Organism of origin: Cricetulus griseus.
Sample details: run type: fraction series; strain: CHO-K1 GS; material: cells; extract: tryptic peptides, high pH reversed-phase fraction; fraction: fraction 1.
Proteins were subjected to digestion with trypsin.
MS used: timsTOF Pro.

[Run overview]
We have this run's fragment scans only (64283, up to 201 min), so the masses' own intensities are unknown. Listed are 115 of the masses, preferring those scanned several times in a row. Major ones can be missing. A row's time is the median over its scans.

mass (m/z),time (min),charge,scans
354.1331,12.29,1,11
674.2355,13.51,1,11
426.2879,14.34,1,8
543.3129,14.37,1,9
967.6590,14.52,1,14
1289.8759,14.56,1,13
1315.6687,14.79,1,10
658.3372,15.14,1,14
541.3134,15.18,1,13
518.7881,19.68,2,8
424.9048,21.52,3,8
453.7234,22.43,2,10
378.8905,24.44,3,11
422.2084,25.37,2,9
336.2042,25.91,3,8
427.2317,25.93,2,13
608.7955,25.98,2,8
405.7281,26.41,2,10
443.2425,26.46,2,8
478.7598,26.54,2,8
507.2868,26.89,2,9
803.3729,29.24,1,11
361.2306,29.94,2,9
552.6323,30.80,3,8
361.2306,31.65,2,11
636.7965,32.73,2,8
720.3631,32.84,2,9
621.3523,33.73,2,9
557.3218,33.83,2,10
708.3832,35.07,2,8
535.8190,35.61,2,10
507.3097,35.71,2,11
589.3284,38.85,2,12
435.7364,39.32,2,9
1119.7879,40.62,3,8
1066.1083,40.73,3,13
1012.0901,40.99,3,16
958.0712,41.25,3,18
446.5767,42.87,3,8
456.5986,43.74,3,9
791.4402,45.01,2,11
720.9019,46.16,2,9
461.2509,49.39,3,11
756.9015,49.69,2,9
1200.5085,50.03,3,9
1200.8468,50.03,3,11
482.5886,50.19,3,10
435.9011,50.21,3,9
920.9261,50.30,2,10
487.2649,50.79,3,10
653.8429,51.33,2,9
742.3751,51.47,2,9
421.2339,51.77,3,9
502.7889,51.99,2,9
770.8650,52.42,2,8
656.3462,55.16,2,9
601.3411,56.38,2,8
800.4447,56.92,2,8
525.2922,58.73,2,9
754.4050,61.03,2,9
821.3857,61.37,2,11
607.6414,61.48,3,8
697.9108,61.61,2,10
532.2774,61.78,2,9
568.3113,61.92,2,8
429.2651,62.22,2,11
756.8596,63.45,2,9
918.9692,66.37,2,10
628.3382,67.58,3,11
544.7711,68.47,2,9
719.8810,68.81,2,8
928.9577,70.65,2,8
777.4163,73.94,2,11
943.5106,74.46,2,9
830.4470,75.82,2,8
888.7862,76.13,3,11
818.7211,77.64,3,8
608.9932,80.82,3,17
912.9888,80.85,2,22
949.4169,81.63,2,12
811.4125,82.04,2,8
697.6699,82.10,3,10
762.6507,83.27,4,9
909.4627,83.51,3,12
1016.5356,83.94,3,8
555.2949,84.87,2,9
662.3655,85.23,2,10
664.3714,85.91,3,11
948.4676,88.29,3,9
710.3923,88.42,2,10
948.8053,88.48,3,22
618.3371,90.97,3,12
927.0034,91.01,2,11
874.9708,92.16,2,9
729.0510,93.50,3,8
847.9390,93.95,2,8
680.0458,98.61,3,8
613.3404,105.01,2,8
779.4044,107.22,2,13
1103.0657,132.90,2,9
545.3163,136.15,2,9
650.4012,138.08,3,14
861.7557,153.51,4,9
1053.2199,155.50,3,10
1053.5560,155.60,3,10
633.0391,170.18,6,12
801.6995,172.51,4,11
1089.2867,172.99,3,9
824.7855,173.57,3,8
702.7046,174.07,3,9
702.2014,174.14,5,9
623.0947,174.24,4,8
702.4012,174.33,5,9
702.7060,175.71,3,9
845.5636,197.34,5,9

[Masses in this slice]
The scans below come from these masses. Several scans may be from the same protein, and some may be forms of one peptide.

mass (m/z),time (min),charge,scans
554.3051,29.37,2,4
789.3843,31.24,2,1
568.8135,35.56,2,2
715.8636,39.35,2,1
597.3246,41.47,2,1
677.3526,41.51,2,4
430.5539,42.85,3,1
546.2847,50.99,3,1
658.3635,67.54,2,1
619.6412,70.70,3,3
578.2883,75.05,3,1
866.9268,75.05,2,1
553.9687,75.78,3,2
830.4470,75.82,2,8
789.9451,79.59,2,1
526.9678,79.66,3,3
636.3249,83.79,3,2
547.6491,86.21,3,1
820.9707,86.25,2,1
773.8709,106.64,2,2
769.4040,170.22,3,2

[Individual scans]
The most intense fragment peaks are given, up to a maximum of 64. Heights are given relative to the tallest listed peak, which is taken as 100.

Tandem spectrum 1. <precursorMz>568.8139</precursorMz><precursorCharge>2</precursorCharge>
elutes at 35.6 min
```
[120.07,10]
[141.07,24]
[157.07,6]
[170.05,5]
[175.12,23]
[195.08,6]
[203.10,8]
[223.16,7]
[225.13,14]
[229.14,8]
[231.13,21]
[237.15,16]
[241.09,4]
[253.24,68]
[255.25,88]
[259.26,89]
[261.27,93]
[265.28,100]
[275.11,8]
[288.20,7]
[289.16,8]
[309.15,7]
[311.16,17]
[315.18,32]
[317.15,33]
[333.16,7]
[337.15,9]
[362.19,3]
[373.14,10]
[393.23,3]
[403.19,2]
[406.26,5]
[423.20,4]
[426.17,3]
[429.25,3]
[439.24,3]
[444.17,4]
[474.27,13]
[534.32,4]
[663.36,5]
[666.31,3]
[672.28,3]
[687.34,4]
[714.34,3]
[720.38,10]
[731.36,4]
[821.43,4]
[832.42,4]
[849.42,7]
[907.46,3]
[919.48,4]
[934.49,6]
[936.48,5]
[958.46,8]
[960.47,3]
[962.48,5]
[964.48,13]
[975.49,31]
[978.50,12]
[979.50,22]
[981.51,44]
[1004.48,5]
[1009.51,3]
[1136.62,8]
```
Candidate: [+304.2071]-TQEGEIR
ID confidence: fairly high
From: Aminopeptidase (Erap1, A0A9J7FHF3)
What each peak is: 175.12 y1, 474.27 y4, 720.38 b4, 1136.62 precursor, 849.42 b5, 288.20 y2, 663.36 b3, 406.26 b1, 534.32 b2, 731.36 y6, 821.43 a5, 714.34 y6-NH3

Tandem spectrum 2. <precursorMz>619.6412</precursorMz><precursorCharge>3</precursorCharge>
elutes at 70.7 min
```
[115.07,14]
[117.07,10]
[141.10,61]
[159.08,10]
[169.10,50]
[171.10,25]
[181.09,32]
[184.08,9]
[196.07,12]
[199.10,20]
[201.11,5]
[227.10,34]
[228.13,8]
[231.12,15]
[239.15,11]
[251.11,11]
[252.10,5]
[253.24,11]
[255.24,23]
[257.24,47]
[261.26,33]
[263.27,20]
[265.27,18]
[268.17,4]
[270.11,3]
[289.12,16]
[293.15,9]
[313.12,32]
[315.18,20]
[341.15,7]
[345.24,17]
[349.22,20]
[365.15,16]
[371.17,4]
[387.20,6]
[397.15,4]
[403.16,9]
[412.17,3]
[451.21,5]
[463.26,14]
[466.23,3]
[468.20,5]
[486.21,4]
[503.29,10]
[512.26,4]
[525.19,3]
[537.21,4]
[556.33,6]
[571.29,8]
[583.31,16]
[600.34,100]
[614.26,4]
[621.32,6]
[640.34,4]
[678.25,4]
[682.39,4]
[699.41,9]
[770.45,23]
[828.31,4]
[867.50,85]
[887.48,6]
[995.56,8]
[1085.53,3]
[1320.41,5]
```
Candidate: [+42.0106]-ASSAQSGGSSGAPAVPTVQR
ID confidence: fairly high
From: Staphylococcal nuclease domain-containing protein (Snd1, A0A9J7JA06)
What each peak is: 600.34 y5, 867.50 y8, 770.45 y7, 503.29 y4, 699.41 y6, 995.56 y10, 341.15 b4-H2O

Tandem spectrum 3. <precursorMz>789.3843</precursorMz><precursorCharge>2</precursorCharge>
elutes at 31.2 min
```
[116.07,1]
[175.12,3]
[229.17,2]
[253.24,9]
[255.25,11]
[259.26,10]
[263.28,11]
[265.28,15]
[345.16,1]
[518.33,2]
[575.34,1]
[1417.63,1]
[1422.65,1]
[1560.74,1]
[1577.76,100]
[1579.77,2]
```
Candidate: [+304.2071]-AAAGPQGQC[+57.0215]EER
ID confidence: medium
From: Microtubule-associated protein 1S (H671_1g2639, A0A061IMC6), if the peptide is right
What each peak is: 1577.76 precursor, 175.12 y1, 518.33 b3, 575.34 b4

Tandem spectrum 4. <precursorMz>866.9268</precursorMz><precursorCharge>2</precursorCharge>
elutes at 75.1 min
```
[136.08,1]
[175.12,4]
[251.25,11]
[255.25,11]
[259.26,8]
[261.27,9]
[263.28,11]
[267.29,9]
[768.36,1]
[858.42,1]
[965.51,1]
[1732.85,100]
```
Candidate: [+304.2071]-SC[+57.0215]TDVTEYAVQR
ID confidence: low
From: TRIO and F-actin binding protein (Triobp, A0A8C2MDZ2), if the peptide is right
What each peak is: 1732.85 precursor, 175.12 y1, 768.36 b4, 136.08 imm(Y), 965.51 y8, 858.42 precursor-NH3²⁺

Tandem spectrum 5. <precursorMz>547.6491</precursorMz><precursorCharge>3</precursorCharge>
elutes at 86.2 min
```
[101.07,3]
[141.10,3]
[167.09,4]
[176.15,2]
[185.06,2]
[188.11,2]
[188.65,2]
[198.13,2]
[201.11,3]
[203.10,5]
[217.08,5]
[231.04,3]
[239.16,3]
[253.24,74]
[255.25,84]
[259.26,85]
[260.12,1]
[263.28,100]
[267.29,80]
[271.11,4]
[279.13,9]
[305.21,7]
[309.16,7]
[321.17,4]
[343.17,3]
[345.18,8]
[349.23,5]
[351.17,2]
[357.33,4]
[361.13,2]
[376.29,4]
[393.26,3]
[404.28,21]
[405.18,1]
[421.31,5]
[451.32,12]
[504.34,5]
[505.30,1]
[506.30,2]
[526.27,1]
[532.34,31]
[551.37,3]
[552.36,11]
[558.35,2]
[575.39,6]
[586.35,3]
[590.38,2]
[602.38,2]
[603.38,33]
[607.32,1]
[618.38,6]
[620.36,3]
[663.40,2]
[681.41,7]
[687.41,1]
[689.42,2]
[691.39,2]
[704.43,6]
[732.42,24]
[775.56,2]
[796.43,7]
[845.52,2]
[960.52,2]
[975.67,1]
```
Candidate: [+304.2071]-VQAELDETK[+304.2071]
ID confidence: high
From: Synaptobrevin homolog YKT6 (Ykt6, A0A061IQ45)
What each peak is: 603.38 b3, 532.34 b2, 732.42 b4, 404.28 b1, 451.32 y1, 552.36 y2, 681.41 y3, 305.21 cleaved tag, 796.43 y4, 575.39 a3, 704.43 a4, 504.34 a2, 376.29 a1, 586.35 b3-NH3, 663.40 y3-H2O

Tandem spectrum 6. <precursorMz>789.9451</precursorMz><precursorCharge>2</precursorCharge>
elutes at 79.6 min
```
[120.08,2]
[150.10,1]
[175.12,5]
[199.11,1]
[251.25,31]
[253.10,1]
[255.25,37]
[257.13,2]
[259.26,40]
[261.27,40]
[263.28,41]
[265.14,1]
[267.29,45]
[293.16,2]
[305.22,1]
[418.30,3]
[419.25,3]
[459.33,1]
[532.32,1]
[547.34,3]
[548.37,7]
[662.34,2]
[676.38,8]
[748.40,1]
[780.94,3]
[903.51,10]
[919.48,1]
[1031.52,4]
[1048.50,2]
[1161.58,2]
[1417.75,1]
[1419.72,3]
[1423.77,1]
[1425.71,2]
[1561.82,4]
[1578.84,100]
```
Candidate: [+304.2071]-LEEPEEPK[+304.2071]
ID confidence: fairly high
From: Eukaryotic translation initiation factor 3 subunit J (Eif3j, A0A8C2LMG5)
What each peak is: 903.51 y5, 676.38 b3, 548.37 y2, 1031.52 b6, 780.94 precursor-H2O²⁺, 547.34 b2, 418.30 b1, 1161.58 y7

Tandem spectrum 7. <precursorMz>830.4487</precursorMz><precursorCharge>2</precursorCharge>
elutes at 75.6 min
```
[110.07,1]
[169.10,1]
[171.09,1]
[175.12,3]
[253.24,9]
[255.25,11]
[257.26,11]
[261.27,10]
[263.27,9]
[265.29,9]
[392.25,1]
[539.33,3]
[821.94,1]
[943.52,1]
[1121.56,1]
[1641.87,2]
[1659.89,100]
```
Candidate: [+304.2071]-SPIDSTSEPPAVR
ID confidence: fairly high
From: Protein transport protein Sec24C (Sec24c, G3GWP1)
What each peak is: 1659.89 precursor, 539.33 y5, 175.12 y1, 821.94 precursor-NH3²⁺, 392.25 b1, 1121.56 b8

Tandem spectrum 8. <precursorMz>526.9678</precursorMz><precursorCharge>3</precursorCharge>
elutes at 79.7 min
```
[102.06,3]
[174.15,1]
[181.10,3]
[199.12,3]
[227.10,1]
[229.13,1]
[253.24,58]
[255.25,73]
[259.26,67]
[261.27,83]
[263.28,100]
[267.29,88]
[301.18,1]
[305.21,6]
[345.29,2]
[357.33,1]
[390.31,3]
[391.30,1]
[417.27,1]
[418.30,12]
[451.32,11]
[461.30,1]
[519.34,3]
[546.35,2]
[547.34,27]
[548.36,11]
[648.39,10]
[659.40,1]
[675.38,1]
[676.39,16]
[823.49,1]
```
Same neutral mass as scan 6, in a different charge state and at about the same time. Recurring here: scan 6's b1, b2, b3 and y2.
Candidate: [+304.2071]-LEEPEEPK[+304.2071]
ID confidence: fairly high
From: Eukaryotic translation initiation factor 3 subunit J (Eif3j, A0A8C2LMG5)
What each peak is: 547.34 b2, 676.39 b3, 418.30 b1, 548.36 y2, 451.32 y1, 648.39 a3, 305.21 cleaved tag, 390.31 a1, 519.34 a2, 102.06 imm(E), 659.40 y3-H2O

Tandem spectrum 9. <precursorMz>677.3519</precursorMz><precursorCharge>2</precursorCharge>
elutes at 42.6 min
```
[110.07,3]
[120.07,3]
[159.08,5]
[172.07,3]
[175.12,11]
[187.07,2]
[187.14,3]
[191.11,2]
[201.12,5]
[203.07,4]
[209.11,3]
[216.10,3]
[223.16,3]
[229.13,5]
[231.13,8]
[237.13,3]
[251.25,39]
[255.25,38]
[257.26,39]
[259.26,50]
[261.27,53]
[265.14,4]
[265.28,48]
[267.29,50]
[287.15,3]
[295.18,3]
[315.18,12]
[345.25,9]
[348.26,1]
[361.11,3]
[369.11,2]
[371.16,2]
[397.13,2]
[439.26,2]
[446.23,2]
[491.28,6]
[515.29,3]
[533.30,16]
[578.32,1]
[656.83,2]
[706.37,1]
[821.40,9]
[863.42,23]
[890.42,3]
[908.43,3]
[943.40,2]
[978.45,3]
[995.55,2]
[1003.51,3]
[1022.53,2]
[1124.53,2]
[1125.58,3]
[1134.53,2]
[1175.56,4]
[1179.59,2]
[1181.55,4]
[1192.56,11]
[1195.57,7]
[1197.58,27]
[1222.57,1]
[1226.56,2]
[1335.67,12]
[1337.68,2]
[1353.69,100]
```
Candidate: [+304.2071]-ADSQDSLASR
ID confidence: fairly high
From: Microtubule-associated protein 1S (H671_1g2639, A0A061IMC6)
What each peak is: 1353.69 precursor, 863.42 y8, 533.30 y5, 315.18 y3-H2O, 175.12 y1, 821.40 b5, 491.28 b2, 908.43 b6, 515.29 y5-H2O, 890.42 b6-H2O, 978.45 y9, 1003.51 b7-H2O, 1179.59 b9, 706.37 b4, 348.26 a1, 578.32 b3

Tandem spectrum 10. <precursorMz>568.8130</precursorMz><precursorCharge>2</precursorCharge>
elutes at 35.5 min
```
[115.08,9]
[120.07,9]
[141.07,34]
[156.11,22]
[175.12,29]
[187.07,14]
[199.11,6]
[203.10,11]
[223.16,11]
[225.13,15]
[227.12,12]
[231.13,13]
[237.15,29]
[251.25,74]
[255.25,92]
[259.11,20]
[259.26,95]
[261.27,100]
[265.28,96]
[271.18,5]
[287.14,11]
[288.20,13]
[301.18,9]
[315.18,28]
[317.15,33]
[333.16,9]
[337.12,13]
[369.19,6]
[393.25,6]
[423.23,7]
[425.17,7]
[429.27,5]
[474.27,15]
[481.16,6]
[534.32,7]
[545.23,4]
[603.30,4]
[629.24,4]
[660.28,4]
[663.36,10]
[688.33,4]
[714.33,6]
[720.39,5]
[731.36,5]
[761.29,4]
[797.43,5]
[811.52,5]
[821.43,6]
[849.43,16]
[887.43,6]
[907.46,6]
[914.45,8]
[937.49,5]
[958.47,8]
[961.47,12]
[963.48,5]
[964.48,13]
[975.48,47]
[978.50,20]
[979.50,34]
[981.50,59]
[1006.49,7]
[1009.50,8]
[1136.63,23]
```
The same precursor as scan 1 and at about the same time. Recurring here: scan 1's b2, b3, b4, b5, y1, y2, y4 and y6.
Candidate: [+304.2071]-TQEGEIR
ID confidence: fairly high
From: Aminopeptidase (Erap1, A0A9J7FHF3)
What each peak is: 175.12 y1, 849.43 b5, 474.27 y4, 288.20 y2, 663.36 b3, 534.32 b2, 821.43 a5, 714.33 y6-NH3, 731.36 y6, 271.18 y2-NH3, 720.39 b4, 603.30 y5

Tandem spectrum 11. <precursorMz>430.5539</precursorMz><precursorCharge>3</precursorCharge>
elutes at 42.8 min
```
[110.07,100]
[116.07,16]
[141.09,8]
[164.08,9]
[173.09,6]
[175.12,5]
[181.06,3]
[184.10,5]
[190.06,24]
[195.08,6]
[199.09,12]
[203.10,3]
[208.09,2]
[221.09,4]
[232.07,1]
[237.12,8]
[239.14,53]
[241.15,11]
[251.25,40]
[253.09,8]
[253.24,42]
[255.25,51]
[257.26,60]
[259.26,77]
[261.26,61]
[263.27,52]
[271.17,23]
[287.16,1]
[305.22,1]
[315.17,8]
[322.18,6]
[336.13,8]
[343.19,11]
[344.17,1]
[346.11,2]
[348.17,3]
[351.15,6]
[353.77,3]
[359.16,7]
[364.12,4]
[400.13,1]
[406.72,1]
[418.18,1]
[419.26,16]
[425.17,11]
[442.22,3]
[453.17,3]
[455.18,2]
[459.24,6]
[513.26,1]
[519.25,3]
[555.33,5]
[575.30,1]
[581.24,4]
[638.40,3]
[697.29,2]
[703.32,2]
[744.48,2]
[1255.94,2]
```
Candidate: [+304.2071]-NPAEDHFR
ID confidence: very low
From: tRNA-t(6)A37 methylthiotransferase (Cdkal1, A0A8C2LWA2), if the peptide is right
What each peak is: 110.07 imm(H), 419.26 b1, 459.24 y3, 322.18 y2, 175.12 y1, 442.22 y3-NH3, 703.32 y5

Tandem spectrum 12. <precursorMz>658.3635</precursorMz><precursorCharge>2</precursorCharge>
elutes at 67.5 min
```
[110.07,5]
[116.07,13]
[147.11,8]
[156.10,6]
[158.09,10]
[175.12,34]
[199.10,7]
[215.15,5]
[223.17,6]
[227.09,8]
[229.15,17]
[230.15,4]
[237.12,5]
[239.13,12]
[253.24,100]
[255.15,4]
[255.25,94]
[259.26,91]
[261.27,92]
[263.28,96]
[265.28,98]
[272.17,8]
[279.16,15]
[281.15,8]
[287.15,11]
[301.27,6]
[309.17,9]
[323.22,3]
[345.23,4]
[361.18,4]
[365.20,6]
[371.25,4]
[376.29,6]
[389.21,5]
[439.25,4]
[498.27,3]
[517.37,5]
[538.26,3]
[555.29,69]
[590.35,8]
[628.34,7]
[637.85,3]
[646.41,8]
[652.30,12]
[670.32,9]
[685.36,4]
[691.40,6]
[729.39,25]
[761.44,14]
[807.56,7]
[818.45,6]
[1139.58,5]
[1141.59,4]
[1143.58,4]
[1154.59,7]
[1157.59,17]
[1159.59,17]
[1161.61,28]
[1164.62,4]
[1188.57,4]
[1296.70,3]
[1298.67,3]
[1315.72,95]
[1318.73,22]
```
Candidate: [+304.2071]-VIEDGPEPR
ID confidence: high
From: RNA helicase aquarius (Aqr, A0A8C2MRH8)
What each peak is: 1315.72 precursor, 555.29 y5, 175.12 y1, 761.44 b4, 652.30 y6-H2O, 158.09 y1-NH3, 670.32 y6, 272.17 y2, 646.41 b3, 376.29 a1, 818.45 b5, 517.37 b2, 255.15 y2-NH3, 1141.59 b8, 538.26 y5-NH3, 498.27 y4

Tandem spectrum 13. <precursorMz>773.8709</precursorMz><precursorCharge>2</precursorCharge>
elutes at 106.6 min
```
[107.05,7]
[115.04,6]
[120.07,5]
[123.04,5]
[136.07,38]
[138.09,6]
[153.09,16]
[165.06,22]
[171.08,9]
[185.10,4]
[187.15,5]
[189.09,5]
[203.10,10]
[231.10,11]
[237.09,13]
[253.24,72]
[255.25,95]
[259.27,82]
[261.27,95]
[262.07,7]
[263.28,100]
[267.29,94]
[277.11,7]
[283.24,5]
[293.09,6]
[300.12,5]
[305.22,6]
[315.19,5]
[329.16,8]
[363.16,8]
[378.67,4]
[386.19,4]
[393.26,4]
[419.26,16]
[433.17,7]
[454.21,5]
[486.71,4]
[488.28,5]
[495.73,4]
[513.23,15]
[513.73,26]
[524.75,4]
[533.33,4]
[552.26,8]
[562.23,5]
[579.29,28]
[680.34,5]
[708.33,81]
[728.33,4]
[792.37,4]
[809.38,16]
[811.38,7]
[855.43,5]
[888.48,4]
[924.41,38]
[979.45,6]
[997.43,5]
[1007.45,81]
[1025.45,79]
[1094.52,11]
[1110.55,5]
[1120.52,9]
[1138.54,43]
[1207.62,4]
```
Candidate: [+304.2071]-NC[+57.0215]ETDTLINY
ID confidence: high
From: Protein transport protein Sec24C (Sec24c, G3GWP1)
What each peak is: 1007.45 b6-H2O, 708.33 b3, 1025.45 b6, 1138.54 b7, 924.41 b5, 579.29 b2, 809.38 b4, 419.26 b1, 1120.52 b7-H2O

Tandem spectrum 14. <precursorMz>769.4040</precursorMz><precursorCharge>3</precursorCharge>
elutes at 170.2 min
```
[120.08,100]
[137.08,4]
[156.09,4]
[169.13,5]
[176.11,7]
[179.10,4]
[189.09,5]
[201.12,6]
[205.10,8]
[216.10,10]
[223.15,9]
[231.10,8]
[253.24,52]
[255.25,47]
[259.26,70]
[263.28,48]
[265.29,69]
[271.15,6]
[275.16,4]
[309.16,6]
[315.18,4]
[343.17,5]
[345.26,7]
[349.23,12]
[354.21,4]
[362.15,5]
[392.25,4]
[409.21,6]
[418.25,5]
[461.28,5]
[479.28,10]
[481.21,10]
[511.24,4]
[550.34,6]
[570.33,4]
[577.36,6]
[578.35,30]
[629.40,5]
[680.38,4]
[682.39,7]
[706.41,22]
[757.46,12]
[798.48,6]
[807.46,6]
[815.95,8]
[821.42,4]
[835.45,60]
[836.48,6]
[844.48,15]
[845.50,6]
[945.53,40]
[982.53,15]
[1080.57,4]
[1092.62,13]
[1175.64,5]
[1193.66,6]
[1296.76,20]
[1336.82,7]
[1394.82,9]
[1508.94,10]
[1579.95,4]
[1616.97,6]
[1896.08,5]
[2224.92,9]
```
Candidate: [+304.2071]-SSVQEFMTFTSQLIVER
ID confidence: high
From: Synaptobrevin homolog YKT6 (Ykt6, A0A061IQ45)
What each peak is: 120.08 imm(F), 835.45 b5, 945.53 y8, 578.35 b3, 706.41 b4, 844.48 y7, 982.53 b6, 1092.62 y9, 757.46 y6, 479.28 b2, 481.21 int MTFT, 807.46 a5, 1193.66 y10, 550.34 a3, 461.28 b2-H2O, 629.40 y5, 1175.64 y10-H2O, 392.25 b1

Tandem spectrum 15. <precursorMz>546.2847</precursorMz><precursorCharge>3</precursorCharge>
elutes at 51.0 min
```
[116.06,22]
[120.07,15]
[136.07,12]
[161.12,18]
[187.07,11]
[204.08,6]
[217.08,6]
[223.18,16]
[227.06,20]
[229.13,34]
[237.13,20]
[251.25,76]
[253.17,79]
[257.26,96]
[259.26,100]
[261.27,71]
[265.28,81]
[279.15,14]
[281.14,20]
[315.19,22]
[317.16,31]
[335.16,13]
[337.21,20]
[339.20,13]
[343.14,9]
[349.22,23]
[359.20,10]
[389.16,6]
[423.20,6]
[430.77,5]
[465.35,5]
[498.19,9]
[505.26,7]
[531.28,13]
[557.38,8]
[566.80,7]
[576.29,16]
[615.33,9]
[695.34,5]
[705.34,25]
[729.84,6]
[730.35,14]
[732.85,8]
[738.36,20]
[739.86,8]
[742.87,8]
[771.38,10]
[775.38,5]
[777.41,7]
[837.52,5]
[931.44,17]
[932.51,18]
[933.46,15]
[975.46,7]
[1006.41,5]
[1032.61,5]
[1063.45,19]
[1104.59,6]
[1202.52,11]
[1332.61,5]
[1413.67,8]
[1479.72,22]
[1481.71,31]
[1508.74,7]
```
Candidate: [+304.2071]-LRGGEDEAVC[+57.0215]AR
ID confidence: fairly high
From: Microtubule-associated protein 1S (H671_1g2639, A0A061IMC6)
What each peak is: 229.13 y2-NH3, 705.34 y6, 1063.45 y10, 932.51 b6, 576.29 y5, 531.28 b7²⁺, 1202.52 y11-NH3, 566.80 b8²⁺, 505.26 y4, 389.16 y3-NH3

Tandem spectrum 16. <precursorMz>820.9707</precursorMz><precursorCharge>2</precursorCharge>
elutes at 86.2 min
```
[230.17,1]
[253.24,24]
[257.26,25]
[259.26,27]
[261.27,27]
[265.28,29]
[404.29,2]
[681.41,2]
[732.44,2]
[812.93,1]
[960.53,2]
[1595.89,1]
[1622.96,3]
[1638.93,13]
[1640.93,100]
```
Candidate: [+304.2071]-VQAELDETK[+304.2071]
ID confidence: fairly high
From: Synaptobrevin homolog YKT6 (Ykt6, A0A061IQ45)
What each peak is: 1640.93 precursor, 681.41 y3, 404.29 b1, 960.53 b6

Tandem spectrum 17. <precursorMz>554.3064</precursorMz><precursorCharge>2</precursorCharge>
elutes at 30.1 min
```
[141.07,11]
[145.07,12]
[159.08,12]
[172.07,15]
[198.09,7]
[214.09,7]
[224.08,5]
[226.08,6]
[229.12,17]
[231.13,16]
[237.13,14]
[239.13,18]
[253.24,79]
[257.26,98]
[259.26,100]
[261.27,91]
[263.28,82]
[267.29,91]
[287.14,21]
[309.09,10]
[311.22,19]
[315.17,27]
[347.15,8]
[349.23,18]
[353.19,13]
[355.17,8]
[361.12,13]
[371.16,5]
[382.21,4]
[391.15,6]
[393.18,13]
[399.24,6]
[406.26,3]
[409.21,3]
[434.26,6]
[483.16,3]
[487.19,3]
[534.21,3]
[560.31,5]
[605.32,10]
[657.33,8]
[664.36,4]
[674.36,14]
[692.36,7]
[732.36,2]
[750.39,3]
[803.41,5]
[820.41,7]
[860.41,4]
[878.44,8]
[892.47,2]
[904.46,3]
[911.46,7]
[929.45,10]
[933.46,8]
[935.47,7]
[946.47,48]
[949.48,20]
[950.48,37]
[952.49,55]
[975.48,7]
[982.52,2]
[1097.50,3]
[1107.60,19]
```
Candidate: [+304.2071]-ENGSQLR
ID confidence: fairly high
From: Aminopeptidase (Erap1, A0A9J7FHF3)
What each peak is: 1107.60 precursor, 674.36 y6, 605.32 b3, 657.33 y6-NH3, 692.36 b4, 820.41 b5, 399.24 y3-NH3, 434.26 b1, 560.31 y5, 664.36 a4, 406.26 a1

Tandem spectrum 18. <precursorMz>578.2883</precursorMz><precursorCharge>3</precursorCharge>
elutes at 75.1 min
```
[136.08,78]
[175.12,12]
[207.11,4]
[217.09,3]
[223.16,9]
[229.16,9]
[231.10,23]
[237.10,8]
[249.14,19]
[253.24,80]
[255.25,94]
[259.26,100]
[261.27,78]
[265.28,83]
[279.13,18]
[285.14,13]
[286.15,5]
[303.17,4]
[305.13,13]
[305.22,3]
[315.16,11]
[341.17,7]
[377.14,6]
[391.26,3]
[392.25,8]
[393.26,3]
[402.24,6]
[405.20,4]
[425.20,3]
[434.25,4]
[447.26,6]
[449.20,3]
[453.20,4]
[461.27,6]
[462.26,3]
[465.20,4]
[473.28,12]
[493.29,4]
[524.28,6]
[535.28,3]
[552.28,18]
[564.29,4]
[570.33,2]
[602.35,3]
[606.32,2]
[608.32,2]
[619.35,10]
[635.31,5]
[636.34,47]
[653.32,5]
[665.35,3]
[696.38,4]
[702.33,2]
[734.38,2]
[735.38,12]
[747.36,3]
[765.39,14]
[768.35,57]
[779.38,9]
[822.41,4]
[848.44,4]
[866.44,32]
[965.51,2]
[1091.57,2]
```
Candidate: [+304.2071]-SC[+57.0215]TDVTEYAVQR
ID confidence: high
From: TRIO and F-actin binding protein (Triobp, A0A8C2MDZ2)
What each peak is: 136.08 imm(Y), 768.35 b4, 636.34 y5, 866.44 y7, 552.28 b2, 765.39 y6, 473.28 y4, 175.12 y1, 392.25 b1, 402.24 y3, 524.28 a2, 653.32 b3, 635.31 b3-H2O, 286.15 y2-NH3, 465.20 int TEYA, 303.17 y2, 848.44 y7-H2O, 425.20 y7-NH3²⁺, 965.51 y8

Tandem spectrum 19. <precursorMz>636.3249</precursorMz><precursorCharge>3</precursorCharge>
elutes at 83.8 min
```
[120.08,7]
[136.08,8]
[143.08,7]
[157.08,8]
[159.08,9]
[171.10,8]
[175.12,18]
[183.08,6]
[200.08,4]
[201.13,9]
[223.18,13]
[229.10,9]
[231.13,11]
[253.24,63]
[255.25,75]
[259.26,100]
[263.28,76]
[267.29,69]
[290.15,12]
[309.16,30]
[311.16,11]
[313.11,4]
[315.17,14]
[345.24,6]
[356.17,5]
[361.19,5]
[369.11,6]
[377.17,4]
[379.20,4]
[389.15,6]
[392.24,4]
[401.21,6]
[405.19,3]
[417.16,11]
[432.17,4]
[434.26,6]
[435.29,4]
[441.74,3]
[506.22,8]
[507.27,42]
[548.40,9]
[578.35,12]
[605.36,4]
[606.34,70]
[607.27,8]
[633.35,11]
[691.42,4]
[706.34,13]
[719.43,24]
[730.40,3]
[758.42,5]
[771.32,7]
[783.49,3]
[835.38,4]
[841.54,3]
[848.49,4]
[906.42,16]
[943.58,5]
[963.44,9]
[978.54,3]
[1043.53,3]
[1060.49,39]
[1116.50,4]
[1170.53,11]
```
Candidate: [+304.2071]-SDVLQPGAEVTTDDR
ID confidence: high
From: Protein transport protein Sec24C (Sec24c, G3GWP1)
What each peak is: 606.34 b3, 507.27 b2, 1060.49 y10, 719.43 b4, 175.12 y1, 906.42 y8, 706.34 y6, 290.15 y2, 578.35 a3, 1170.53 y11-H2O, 963.44 y9, 506.22 y4, 607.27 y5, 835.38 y7, 392.24 b1

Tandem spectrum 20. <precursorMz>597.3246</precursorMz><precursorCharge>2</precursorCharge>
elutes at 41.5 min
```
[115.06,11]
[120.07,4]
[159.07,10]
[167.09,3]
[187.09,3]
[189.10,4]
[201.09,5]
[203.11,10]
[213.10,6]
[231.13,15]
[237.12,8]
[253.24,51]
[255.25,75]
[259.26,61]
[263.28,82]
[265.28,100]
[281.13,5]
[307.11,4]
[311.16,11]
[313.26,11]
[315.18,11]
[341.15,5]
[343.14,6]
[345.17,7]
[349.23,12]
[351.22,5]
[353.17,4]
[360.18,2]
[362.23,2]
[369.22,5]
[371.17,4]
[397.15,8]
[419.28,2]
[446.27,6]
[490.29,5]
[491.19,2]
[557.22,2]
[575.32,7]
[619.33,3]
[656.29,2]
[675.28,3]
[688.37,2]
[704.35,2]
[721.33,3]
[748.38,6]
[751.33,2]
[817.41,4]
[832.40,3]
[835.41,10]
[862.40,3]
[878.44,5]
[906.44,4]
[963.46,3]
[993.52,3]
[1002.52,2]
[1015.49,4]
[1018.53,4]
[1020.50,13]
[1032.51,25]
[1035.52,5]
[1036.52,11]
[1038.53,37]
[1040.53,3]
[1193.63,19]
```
Candidate: [+304.2071]-GGAEESAIR
ID confidence: medium
From: Protein transport protein Sec24C (Sec24c, G3GWP1), if the peptide is right
What each peak is: 1193.63 precursor, 835.41 b6, 575.32 y5, 446.27 y4, 748.38 b5, 490.29 b3, 878.44 a7, 906.44 b7, 817.41 b6-H2O, 619.33 b4, 832.40 y8, 362.23 b1, 704.35 y6

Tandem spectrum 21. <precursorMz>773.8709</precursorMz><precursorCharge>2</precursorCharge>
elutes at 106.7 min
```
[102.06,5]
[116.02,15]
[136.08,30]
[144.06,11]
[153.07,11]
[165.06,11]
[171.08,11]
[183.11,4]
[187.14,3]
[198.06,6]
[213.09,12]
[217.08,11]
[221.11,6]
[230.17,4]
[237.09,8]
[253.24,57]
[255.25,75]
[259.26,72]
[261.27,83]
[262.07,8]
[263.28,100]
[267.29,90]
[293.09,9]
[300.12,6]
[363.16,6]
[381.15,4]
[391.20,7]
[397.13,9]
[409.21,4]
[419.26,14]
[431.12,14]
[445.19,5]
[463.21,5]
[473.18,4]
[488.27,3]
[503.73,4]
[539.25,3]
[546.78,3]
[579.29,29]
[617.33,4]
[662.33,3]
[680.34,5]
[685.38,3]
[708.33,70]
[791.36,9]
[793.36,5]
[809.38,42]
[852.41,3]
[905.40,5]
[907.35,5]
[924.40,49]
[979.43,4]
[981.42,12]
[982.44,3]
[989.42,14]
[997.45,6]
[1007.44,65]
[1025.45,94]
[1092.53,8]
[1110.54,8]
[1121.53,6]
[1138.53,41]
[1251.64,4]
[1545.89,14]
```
The same precursor as scan 13 and at about the same time. The peaks in common include scan 13's b1, b2, b3, b4, b5, b6 and b7.
Candidate: [+304.2071]-NC[+57.0215]ETDTLINY
ID confidence: high
From: Protein transport protein Sec24C (Sec24c, G3GWP1)
What each peak is: 1025.45 b6, 708.33 b3, 1007.44 b6-H2O, 924.40 b5, 809.38 b4, 1138.53 b7, 136.08 imm(Y), 579.29 b2, 419.26 b1, 791.36 b4-H2O, 1110.54 a7, 391.20 y3-H2O, 997.45 a6, 102.06 imm(E), 680.34 a3, 409.21 y3

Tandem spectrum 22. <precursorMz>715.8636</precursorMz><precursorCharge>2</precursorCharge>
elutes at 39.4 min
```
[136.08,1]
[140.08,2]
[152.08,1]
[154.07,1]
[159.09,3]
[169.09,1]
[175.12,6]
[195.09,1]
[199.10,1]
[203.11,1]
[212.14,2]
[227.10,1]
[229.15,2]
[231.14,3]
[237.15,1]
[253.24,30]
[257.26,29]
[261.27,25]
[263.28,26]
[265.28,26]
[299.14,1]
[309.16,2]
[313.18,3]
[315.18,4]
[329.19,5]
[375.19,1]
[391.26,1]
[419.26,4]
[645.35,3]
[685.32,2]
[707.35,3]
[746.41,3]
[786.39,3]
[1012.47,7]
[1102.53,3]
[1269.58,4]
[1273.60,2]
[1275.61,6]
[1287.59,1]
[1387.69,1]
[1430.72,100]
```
Candidate: [+304.2071]-NPETPSGDGPR
ID confidence: fairly high
From: TRIO and F-actin binding protein (Triobp, A0A8C2MDZ2)
What each peak is: 1430.72 precursor, 1012.47 y10, 175.12 y1, 329.19 y3, 419.26 b1, 1102.53 b8, 645.35 b3, 746.41 b4, 707.35 precursor-NH3²⁺, 685.32 y7, 391.26 a1

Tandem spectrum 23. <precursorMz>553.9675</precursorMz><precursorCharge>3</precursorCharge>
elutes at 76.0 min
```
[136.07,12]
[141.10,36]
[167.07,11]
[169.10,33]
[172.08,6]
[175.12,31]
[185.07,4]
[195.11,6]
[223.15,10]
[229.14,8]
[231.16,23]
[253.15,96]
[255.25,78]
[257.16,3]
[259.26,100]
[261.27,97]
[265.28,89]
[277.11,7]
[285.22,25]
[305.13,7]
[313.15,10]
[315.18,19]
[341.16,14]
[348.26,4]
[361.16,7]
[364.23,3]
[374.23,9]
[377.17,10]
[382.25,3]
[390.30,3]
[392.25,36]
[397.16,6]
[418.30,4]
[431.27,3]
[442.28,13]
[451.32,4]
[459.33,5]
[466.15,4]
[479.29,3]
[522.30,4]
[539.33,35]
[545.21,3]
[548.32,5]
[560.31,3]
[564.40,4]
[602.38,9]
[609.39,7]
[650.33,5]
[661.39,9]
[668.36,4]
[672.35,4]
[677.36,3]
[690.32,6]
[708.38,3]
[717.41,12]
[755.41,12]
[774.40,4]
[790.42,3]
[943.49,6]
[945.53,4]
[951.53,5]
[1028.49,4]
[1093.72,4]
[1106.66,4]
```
Same neutral mass as scan 7, at another charge and at about the same time. The peaks in common include that scan's b1, y1 and y5.
Candidate: [+304.2071]-SPIDSTSEPPAVR
ID confidence: high
From: Protein transport protein Sec24C (Sec24c, G3GWP1)
What each peak is: 392.25 b1, 539.33 y5, 175.12 y1, 442.28 y4, 755.41 y7, 717.41 b4, 602.38 b3, 943.49 y9, 522.30 y5-NH3, 668.36 y6, 257.16 y2-NH3

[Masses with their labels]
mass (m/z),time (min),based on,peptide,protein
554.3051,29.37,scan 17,[+304.2071]-ENGSQLR,Erap1
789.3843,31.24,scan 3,[+304.2071]-AAAGPQGQC[+57.0215]EER (uncertain),"Microtubule-associated protein 1S (A0A061IMC6), if the peptide is right"
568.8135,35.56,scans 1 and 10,[+304.2071]-TQEGEIR,Erap1
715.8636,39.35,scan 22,[+304.2071]-NPETPSGDGPR,Triobp
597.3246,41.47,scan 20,[+304.2071]-GGAEESAIR (uncertain),"Sec24c, if the peptide is right"
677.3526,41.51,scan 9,[+304.2071]-ADSQDSLASR,Microtubule-associated protein 1S (A0A061IMC6)
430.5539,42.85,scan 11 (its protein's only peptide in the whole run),[+304.2071]-NPAEDHFR (only a guess),"Cdkal1, if the peptide is right (rests on one peptide)"
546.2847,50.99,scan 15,[+304.2071]-LRGGEDEAVC[+57.0215]AR,Microtubule-associated protein 1S (A0A061IMC6)
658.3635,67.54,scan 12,[+304.2071]-VIEDGPEPR,Aqr
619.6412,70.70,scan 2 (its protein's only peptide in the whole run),[+42.0106]-ASSAQSGGSSGAPAVPTVQR,Snd1 (rests on one peptide)
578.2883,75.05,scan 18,[+304.2071]-SC[+57.0215]TDVTEYAVQR,Triobp
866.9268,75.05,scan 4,[+304.2071]-SC[+57.0215]TDVTEYAVQR (uncertain),"Triobp, if the peptide is right"
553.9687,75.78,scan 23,[+304.2071]-SPIDSTSEPPAVR,Sec24c
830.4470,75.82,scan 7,[+304.2071]-SPIDSTSEPPAVR,Sec24c
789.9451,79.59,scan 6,[+304.2071]-LEEPEEPK[+304.2071],Eif3j
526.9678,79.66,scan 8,[+304.2071]-LEEPEEPK[+304.2071],Eif3j
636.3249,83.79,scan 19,[+304.2071]-SDVLQPGAEVTTDDR,Sec24c
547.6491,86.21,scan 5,[+304.2071]-VQAELDETK[+304.2071],Ykt6
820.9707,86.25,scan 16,[+304.2071]-VQAELDETK[+304.2071],Ykt6
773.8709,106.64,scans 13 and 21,[+304.2071]-NC[+57.0215]ETDTLINY,Sec24c
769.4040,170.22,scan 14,[+304.2071]-SSVQEFMTFTSQLIVER,Ykt6

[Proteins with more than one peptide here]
- Scans 1, 10 and 17: 2 peptides of Aminopeptidase (Erap1, A0A9J7FHF3). These scans cover residues 170-176 and 901-907 of its 941 residues.
- Scans 5, 14 and 16: 2 peptides of Synaptobrevin homolog YKT6 (Ykt6, A0A061IQ45). These scans cover residues 34-50 and 142-150 of its 198 residues.
- Scans 7, 13, 19, 21 and 23: 3 peptides of Protein transport protein Sec24C (Sec24c, G3GWP1). These scans cover residues 842-851, 915-929 and 958-970 of its 1095 residues. Scan 20 may belong here too.
- Scans 9 and 15: 2 peptides of Microtubule-associated protein 1S (H671_1g2639, A0A061IMC6). These scans cover residues 359-370 and 478-487 of its 996 residues. Scan 3 may belong here too.
- Scans 18 and 22: 2 peptides of TRIO and F-actin binding protein (Triobp, A0A8C2MDZ2). These scans cover residues 1466-1477 and 1623-1633 of its 1990 residues. Scan 4 may belong here too.